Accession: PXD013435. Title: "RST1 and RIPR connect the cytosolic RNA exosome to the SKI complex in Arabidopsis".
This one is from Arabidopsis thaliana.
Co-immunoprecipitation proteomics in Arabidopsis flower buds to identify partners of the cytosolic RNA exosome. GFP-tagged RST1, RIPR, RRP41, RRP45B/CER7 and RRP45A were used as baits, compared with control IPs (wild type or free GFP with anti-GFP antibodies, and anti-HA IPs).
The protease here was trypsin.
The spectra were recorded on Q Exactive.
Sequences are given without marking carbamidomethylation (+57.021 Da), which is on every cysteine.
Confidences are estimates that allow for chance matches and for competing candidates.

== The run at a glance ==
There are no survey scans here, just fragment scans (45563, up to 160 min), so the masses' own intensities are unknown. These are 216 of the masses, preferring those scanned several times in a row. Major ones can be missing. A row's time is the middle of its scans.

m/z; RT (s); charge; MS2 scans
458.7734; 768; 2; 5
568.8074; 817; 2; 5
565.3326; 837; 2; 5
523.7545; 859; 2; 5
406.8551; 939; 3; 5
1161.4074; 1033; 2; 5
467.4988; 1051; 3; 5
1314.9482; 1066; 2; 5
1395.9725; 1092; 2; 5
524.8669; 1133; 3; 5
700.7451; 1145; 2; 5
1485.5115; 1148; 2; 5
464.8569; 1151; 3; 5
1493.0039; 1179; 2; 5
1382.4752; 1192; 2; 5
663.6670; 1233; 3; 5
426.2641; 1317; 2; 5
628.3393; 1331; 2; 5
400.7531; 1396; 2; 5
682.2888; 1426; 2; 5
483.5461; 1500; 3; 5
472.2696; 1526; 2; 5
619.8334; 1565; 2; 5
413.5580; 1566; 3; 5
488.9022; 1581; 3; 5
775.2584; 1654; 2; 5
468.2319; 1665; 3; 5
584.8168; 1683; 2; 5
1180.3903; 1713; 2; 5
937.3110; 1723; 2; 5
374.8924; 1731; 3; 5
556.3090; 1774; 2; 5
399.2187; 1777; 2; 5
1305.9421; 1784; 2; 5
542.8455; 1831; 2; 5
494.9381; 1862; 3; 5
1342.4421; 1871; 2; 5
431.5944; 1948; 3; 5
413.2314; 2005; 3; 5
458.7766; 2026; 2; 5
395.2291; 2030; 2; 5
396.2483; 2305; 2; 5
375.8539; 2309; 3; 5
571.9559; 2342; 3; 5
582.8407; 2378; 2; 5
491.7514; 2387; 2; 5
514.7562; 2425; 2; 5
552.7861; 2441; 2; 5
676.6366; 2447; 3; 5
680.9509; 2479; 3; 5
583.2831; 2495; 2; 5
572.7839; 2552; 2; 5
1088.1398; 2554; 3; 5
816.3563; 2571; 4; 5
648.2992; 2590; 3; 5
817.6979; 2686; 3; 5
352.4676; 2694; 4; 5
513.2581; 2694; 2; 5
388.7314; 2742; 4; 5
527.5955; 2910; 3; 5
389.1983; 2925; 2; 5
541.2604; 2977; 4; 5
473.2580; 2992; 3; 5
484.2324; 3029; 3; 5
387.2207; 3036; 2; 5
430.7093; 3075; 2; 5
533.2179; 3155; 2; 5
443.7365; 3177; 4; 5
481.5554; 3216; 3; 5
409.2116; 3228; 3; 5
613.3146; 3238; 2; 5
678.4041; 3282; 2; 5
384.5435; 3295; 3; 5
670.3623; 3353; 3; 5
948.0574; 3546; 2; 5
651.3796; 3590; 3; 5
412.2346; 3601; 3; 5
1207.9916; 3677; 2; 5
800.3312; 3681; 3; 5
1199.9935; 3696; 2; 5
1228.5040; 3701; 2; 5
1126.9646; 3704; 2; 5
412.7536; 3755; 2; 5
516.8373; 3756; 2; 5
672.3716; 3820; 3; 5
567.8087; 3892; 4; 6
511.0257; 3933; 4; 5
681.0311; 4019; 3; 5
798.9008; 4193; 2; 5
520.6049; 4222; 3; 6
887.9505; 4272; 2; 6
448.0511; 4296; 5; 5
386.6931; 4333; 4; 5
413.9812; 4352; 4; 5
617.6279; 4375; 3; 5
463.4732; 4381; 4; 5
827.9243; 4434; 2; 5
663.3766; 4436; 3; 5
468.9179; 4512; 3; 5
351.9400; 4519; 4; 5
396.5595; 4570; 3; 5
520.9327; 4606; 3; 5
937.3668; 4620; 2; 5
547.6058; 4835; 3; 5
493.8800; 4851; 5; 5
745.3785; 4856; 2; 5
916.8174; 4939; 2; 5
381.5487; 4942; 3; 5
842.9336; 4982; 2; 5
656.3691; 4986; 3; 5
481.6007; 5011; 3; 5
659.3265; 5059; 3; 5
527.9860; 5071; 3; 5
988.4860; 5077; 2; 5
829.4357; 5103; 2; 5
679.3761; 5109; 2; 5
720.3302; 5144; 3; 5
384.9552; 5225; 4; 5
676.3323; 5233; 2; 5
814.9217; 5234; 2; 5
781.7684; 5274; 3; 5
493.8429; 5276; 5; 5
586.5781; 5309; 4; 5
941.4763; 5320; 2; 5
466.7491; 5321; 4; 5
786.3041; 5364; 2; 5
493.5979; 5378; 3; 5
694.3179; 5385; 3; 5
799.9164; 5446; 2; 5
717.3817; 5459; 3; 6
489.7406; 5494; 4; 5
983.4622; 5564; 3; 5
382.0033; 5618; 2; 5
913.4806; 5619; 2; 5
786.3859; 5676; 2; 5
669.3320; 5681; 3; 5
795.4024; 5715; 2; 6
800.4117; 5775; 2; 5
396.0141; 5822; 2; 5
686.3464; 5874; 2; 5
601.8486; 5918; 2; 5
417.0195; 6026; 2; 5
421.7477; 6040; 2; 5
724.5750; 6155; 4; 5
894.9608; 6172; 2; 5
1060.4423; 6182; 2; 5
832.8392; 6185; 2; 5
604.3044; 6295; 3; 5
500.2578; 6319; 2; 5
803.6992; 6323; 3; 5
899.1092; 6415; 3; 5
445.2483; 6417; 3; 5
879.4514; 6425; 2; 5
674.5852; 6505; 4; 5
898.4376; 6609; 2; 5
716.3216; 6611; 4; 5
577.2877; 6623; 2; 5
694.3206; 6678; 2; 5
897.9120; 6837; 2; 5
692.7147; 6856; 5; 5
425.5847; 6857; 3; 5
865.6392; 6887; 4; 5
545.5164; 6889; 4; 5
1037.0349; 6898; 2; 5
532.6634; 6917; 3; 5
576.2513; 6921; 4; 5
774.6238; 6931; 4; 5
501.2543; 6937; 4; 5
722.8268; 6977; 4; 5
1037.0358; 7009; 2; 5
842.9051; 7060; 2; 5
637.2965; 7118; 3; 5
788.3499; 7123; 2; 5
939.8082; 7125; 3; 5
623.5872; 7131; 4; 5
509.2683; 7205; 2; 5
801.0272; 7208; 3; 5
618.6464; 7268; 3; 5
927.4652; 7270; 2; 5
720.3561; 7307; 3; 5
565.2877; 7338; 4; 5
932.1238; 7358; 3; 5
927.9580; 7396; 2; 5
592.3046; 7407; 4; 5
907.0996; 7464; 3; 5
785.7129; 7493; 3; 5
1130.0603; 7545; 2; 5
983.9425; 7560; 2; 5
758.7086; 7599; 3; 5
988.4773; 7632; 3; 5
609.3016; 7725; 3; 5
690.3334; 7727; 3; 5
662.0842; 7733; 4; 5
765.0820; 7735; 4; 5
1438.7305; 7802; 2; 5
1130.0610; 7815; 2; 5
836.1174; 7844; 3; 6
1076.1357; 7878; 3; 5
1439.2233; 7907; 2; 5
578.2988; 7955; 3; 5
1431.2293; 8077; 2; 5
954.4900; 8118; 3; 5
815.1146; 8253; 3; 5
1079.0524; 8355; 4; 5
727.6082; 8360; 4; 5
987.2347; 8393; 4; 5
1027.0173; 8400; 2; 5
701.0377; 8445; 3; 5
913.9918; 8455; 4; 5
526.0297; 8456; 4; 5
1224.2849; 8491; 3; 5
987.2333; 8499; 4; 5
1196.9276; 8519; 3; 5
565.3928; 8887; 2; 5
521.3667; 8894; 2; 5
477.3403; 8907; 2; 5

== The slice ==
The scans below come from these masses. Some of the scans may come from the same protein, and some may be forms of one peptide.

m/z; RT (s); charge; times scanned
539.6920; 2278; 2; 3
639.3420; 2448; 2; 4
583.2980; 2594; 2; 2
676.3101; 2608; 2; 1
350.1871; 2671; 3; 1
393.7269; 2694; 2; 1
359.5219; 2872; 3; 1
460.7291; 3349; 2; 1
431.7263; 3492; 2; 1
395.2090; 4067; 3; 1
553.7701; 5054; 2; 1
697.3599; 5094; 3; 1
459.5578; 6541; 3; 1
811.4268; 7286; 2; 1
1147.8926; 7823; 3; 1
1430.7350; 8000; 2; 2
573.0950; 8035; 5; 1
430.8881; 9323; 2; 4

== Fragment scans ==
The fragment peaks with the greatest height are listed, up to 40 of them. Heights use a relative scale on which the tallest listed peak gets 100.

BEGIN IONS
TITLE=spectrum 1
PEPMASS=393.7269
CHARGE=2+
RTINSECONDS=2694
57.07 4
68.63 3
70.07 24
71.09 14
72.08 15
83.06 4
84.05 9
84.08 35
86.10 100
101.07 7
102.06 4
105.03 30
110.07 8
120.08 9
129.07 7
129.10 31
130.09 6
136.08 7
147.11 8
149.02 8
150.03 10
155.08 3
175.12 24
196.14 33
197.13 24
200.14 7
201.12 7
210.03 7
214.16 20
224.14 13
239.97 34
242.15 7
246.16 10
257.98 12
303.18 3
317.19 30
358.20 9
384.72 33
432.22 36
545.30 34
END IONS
Call: QILDAAR - 98%
Ion assignments: Imm-L/I 86.10 | y4 432.22 | y5 545.30 | prec-18^2 384.72 | y3 317.19 | y1 175.12 | a2 214.16 | b2-18 224.14 | y2 246.16 | Imm-Q-17 84.05 | a1 101.07 | b2 242.15

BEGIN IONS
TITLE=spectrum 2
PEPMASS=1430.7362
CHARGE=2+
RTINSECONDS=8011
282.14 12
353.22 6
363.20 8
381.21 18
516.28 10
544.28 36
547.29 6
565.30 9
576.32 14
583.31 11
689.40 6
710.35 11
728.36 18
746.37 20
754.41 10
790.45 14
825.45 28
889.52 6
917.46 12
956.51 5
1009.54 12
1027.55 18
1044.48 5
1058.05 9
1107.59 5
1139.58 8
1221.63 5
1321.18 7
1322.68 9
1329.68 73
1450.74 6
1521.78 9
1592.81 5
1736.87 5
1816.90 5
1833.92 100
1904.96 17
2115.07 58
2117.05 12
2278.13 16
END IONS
Call: TTPPSVYPLAPGSAAQTNSMVTLGCLVK - 99%
Ion assignments: y18 1833.92 | y26^2 1329.68 | int(PPSVY) 544.28 | b7 746.37 | int(PPSV) 381.21 | b10 1027.55 | b7-18 728.36 | y19 1904.96 | y7 790.45 | y5 576.32 | b3-18 282.14 | y18^2 917.46 | b6 583.31 | b6-18 565.30 | y21^2 1058.05 | y12 1322.68 | y14 1521.78 | y22^2 1139.58 | y26-17^2 1321.18 | y6 689.40 | y8 889.52 | y13 1450.74 | y11 1221.63 | y17 1736.87 | y18-17 1816.90 | y10 1107.59 | b9 956.51 | y15 1592.81

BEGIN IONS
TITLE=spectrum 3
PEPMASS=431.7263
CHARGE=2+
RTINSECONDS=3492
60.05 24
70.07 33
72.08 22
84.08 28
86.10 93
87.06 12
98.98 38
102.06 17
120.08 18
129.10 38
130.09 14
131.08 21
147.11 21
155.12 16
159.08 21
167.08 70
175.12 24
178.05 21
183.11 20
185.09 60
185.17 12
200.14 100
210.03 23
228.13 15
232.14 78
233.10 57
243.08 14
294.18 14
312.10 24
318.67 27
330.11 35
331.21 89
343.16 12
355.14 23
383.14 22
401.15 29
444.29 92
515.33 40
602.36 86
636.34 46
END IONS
Call: EMSALVGR - 99%
Ion assignments: Imm-L/I 86.10 | y4 444.29 | y3 331.21 | y6 602.36 | y2 232.14 | a2 233.10 | y5 515.33 | b3-18 330.11 | b4-18 401.15 | y1 175.12 | Imm-S 60.05 | Imm-V 72.08 | int(SA-28) 131.08 | int(SA) 159.08 | a1 102.06 | b2-18 243.08

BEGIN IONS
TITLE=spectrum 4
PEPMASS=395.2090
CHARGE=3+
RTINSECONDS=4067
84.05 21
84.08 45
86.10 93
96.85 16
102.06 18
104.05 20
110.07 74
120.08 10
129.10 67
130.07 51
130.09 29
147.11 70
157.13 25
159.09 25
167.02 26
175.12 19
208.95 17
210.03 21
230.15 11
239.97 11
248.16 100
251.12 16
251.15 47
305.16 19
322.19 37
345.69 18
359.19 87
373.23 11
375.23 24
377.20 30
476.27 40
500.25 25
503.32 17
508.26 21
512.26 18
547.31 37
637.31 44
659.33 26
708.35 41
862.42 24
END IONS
Call: ALHWEAVETK - 99%
Ion assignments: y2 248.16 | Imm-L/I 86.10 | y3-18 359.19 | Imm-H 110.07 | y1 147.11 | y1-18 129.10 | int(LH) 251.15 | Imm-K-17 84.08 | b5 637.31 | b6 708.35 | y4 476.27 | y5 547.31 | b3 322.19 | y3 377.20 | y1-17 130.09 | y6-17 659.33 | a2 157.13 | y8^2 500.25 | Imm-W 159.09 | y7 862.42 | Imm-E-18 84.05 | b4 508.26 | Imm-E 102.06 | y2-18 230.15

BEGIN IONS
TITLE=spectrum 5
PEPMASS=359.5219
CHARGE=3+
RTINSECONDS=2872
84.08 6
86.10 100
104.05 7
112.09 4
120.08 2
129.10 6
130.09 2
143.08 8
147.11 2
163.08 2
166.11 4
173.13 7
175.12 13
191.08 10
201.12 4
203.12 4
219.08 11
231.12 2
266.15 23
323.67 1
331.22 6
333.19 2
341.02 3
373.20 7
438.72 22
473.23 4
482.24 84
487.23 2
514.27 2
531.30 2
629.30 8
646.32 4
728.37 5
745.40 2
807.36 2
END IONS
Call: ISMVDAERR - 99%
Ion assignments: Imm-L/I 86.10 | y8^2 482.24 | y4^2 266.15 | y7^2 438.72 | y1 175.12 | int(SM) 219.08 | int(SM-28) 191.08 | y5-17 629.30 | y6^2 373.20 | a2 173.13 | Imm-M 104.05 | y2 331.22 | y6-17 728.37 | int(MV-28) 203.12 | b2 201.12 | y2^2 166.11 | y8-18^2 473.23 | Imm-R-17 112.09 | y5 646.32 | y4-17 514.27 | y4 531.30 | y6 745.40 | int(MV) 231.12 | y5^2 323.67

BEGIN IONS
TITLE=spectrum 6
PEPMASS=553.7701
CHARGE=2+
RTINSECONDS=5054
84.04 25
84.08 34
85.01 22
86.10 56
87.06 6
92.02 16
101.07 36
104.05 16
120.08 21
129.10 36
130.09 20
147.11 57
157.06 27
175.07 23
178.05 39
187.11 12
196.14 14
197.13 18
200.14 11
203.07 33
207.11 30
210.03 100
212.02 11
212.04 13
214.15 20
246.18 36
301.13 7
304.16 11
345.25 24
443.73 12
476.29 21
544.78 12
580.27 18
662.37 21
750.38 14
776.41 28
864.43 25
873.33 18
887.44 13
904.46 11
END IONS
Call: SDQNWMVVK - 99%
Ion assignments: y1 147.11 | y2 246.18 | y1-18 129.10 | Imm-Q 101.07 | Imm-K-17 84.08 | b2 203.07 | y6 776.41 | Imm-Q-17 84.04 | y3 345.25 | a2 175.07 | y4 476.29 | y5 662.37 | y1-17 130.09 | Imm-M 104.05 | y7-17 887.44 | Imm-N 87.06

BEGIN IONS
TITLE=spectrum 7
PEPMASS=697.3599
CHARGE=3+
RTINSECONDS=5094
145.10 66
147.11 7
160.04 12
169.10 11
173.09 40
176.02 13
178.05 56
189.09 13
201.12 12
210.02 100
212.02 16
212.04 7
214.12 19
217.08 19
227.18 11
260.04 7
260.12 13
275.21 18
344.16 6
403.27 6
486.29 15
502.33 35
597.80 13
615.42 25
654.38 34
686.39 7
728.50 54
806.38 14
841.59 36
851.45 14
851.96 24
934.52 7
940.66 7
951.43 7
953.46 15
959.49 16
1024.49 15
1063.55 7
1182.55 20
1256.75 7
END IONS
Call: TASESDQDSDNVILIVQKK - 99%
Ion assignments: a2 145.10 | y6 728.50 | b2 173.09 | y7 841.59 | y4 502.33 | y5 615.42 | y15^2 M+1 851.96 | int(NV) 214.12 | int(SE) 217.08 | y2 275.21 | y17^2 959.49 | y15^2 851.45 | b3 260.12 | int(SE-28) 189.09 | int(IL) 227.18 | y12^2 686.39 | y1 147.11 | y8 940.66 | y11 1256.75 | y3 403.27

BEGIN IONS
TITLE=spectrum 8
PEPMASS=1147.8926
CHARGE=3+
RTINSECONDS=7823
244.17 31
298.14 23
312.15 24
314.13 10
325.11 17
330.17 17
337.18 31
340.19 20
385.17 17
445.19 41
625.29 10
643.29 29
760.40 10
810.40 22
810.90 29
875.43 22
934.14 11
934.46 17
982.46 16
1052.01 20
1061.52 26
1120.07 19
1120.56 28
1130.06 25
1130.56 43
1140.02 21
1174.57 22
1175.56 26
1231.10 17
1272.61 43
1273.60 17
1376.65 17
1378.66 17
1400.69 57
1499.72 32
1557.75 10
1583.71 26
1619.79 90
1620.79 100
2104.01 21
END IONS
Call: DTLDPTPEILDEPASEVPSSSSISVDADKMAPK - 90%
Ion assignments: y16 M+1 1620.79 | y16 1619.79 | b4 445.19 | y2 244.17 | b6 643.29 | y16^2 M+1 810.90 | y10 1061.52 | b3-18 312.15 | int(EPA) 298.14 | y8 875.43 | y16^2 810.40 | int(PEI) 340.19 | y21^2 1052.01 | int(EPAS) 385.17 | b3 330.17 | b9 982.46 | int(DPT) 314.13 | b6-18 625.29 | y7 760.40

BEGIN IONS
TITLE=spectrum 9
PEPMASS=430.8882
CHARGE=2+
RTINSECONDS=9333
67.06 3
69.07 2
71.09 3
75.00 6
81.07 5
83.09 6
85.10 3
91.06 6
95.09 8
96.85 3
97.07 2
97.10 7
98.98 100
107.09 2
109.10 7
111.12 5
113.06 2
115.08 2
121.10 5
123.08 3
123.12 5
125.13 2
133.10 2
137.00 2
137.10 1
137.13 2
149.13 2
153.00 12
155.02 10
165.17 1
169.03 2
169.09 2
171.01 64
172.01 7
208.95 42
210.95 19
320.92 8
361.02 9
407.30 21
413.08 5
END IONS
Call: no reliable match

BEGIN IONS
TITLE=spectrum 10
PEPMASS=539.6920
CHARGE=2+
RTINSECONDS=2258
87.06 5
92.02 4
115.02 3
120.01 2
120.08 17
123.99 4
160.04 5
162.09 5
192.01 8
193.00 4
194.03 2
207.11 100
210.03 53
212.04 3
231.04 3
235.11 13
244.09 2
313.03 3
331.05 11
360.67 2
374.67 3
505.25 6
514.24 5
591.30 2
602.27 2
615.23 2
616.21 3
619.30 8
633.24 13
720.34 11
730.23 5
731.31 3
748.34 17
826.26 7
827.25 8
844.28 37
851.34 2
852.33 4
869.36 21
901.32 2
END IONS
Call: unassigned

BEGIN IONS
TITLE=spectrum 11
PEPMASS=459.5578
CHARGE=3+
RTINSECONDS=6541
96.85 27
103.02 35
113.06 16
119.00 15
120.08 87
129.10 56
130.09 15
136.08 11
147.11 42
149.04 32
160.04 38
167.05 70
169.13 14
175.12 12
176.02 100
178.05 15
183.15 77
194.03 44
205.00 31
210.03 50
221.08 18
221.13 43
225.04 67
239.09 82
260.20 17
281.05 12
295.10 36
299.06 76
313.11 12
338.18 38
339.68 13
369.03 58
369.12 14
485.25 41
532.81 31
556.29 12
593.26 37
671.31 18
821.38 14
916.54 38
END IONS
Call: SFRDSLDAFYR - 99%
Ion assignments: Imm-F 120.08 | y3 485.25 | y2 338.18 | b5 593.26 | y5 671.31 | b7 821.38 | y4 556.29 | y1 175.12 | Imm-Y 136.08

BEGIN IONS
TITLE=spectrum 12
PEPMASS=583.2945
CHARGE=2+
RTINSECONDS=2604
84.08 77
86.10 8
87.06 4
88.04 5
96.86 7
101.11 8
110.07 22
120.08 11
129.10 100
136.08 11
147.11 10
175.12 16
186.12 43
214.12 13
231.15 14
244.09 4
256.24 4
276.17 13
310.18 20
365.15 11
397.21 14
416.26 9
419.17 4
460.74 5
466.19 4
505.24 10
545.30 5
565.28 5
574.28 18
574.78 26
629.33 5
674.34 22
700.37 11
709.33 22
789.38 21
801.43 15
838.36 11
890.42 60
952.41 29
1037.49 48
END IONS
Call: KFTDEEVAAR - 99%
Ion assignments: Imm-K-17 84.08 | y8 890.42 | y9 1037.49 | prec-17^2 574.78 | y6 674.34 | y7 789.38 | prec-18^2 574.28 | y1 175.12 | b2 276.17 | Imm-F 120.08 | y4 416.26 | a1 101.11 | y5 545.30 | Imm-D 88.04

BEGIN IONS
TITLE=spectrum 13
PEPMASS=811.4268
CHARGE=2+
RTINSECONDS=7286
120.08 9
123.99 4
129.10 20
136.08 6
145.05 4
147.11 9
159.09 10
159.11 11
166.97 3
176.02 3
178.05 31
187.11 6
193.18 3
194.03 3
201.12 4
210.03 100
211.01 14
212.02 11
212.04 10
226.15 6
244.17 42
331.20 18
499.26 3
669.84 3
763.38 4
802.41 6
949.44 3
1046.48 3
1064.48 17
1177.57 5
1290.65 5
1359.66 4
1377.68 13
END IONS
Call: QRVDTYWDLLSPK via the M+1 peak - 99%
Ion assignments: y2 244.17 | y1-18 129.10 | y3 331.20 | b8 1064.48 | b11 1377.68 | Imm-W 159.09 | y1 147.11 | y2-18 226.15 | Imm-Y 136.08 | prec-17^2 802.41 | b9 1177.57 | b10 1290.65 | b11-18 1359.66 | b6 763.38 | b8-18 1046.48 | b7 949.44 | b4 499.26

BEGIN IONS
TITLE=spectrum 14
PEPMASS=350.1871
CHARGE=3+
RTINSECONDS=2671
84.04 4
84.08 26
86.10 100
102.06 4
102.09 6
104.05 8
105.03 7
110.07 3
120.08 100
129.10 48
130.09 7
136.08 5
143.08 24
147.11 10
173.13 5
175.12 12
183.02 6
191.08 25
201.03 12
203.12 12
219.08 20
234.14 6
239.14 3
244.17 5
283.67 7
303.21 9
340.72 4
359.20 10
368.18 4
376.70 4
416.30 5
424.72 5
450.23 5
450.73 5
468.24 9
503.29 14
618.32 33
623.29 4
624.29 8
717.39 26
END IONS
Call: ISMVDAEKR - 99%
Ion assignments: Imm-L/I 86.10 | y5 618.32 | Imm-K-17 84.08 | y6 717.39 | y4 503.29 | y1 175.12 | y6^2 359.20 | y2 303.21 | y8^2 468.24 | Imm-M 104.05 | y7^2 424.72 | a2 173.13 | Imm-E 102.06 | Imm-E-18 84.04

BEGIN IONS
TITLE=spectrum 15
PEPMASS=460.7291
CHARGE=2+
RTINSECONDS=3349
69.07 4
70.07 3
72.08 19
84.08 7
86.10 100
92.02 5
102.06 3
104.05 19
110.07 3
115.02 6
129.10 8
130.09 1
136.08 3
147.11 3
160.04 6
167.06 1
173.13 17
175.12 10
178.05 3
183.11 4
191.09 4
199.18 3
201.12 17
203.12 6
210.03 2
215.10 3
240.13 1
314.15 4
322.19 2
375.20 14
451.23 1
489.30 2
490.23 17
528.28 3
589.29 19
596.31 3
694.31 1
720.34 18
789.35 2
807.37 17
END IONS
Relative to scan 5, this peptide measures about 156.10 Da lighter. Recurring here: that scan's b2 and y1. Moved by the same mass: scan 5's y4 to 375.20 (y3 here), y5 to 490.23 (y4 here), y6 to 589.29 (y5 here).
Call: ISMVDAER - 99%
Ion assignments: Imm-L/I 86.10 | Imm-M 104.05 | y5 589.29 | Imm-V 72.08 | y6 720.34 | y7 807.37 | y4 490.23 | a2 173.13 | b2 201.12 | y3 375.20 | y1 175.12 | b3-18 314.15 | b2-18 183.11 | Imm-E 102.06 | int(VD) 215.10 | y7-18 789.35

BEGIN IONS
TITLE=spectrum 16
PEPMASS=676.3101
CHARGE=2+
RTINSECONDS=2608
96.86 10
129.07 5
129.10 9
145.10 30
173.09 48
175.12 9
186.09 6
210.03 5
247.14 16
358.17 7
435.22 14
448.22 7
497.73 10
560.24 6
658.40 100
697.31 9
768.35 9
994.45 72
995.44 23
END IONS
Call: TAGQPEAFDSNSK - 90%
Ion assignments: y9 994.45 | b2 173.09 | a2 145.10 | y4 435.22 | y9^2 497.73 | y6 697.31 | y7 768.35 | y1-18 129.10 | b4 358.17 | int(GQ) 186.09 | int(AG) 129.07

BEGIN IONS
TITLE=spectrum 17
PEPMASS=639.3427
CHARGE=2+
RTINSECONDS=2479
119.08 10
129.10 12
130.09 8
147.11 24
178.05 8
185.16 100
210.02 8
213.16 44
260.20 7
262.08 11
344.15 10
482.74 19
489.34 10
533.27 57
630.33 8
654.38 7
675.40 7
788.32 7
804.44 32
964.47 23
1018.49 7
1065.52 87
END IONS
Call: LVTCEADKTIK - 99%
Ion assignments: a2 185.16 | y9 1065.52 | y9^2 533.27 | b2 213.16 | y7 804.44 | y1 147.11 | y8 964.47 | y8^2 482.74 | y1-18 129.10 | int(TC) 262.08 | y4 489.34 | y1-17 130.09 | prec-18^2 630.33 | b9 1018.49 | y2 260.20 | y6 675.40

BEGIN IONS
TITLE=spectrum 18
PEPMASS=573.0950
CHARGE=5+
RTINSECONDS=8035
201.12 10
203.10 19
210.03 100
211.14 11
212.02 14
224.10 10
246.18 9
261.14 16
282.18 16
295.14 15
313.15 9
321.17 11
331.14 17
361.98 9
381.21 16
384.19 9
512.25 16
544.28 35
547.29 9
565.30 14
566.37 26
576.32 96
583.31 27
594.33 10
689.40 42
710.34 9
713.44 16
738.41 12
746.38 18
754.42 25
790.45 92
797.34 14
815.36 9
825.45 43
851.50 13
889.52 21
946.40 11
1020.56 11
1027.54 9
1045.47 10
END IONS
Against scan 2, this peptide measures about 0.98 Da heavier. Shared peaks include that scan's b6, b7, b10, y5, y6, y7 and y8.
Call: TTPPSVYPLAPGSAAQTN(deam)SMVTLGCLVK - 55%; TTPPSVYPLAPGSAAQ(deam)TNSMVTLGCLVK - 20%; TTPPSVYPLAPGSAAQTNSMVTLGCLVK via the M+1 peak - 15%
Ion assignments, assuming the first: y5 576.32 | y7 790.45 | y6 689.40 | int(PPSVY) 544.28 | b6 583.31 | y8 889.52 | b2 203.10 | b7 746.38 | int(LGC) 331.14 | int(PPSV) 381.21 | int(PLA) 282.18 | int(PGSAAQ) 512.25 | b6-18 565.30 | y9 1020.56 | int(PL) 211.14 | int(VT) 201.12 | int(APGS) 313.15 | b10 1027.54 | int(PGSAA) 384.19 | y2 246.18

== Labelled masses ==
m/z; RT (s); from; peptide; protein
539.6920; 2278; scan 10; not assigned; -
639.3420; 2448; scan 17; LVTCEADKTIK; PRL1
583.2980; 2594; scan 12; KFTDEEVAAR; Core-2/I-branching beta-1,6-N-acetylglucosaminyltransferase family protein (Q9LVD1)
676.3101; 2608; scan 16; TAGQPEAFDSNSK; HPT1
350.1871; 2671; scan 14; ISMVDAEKR; a variant or close relative of Core-2/I-branching beta-1,6-N-acetylglucosaminyltransferase family protein (Q9LVD1)
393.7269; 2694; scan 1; QILDAAR; RPS10
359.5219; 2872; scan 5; ISMVDAERR; Core-2/I-branching beta-1,6-N-acetylglucosaminyltransferase family protein (Q9LVD1)
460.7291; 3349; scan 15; ISMVDAER; Core-2/I-branching beta-1,6-N-acetylglucosaminyltransferase family protein (Q9LVD1)
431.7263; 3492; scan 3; EMSALVGR; At3g23300
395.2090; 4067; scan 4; ALHWEAVETK; At3g23300
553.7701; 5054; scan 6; SDQNWMVVK; At3g23300 (or a close relative)
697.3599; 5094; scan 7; TASESDQDSDNVILIVQKK; At3g23300
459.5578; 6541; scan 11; SFRDSLDAFYR; HPT1
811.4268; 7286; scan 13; QRVDTYWDLLSPK via the M+1 peak; At3g23300
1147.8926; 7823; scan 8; DTLDPTPEILDEPASEVPSSSSISVDADKMAPK; RPS10
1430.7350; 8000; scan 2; TTPPSVYPLAPGSAAQTNSMVTLGCLVK; -
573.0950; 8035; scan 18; TTPPSVYPLAPGSAAQTN(deam)SMVTLGCLVK (uncertain); -
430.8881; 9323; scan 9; not assigned; -

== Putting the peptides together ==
- Scans 1 and 8: 2 peptides of Small ribosomal subunit protein uS10c (RPS10, Q9LK61). These scans cover residues 60-92 and 113-119 of its 191 residues.
- Scans 3, 4, 6, 7 and 13: 5 peptides of Probable methyltransferase PMT1 (At3g23300, Q8H118). These scans cover residues 162-170, 328-335, 437-449 and 571-599 of its 611 residues. 1 of the peptides could also come from a close relative.
- Scans 5, 12, 14 and 15: 4 peptides of Core-2/I-branching beta-1,6-N-acetylglucosaminyltransferase family protein (Q9LVD1) or of its close relatives.
- Scans 11 and 16: 2 peptides of Homogentisate phytyltransferase 1, chloroplastic (HPT1, Q8VWJ1). These scans cover residues 77-89 and 92-102 of its 393 residues.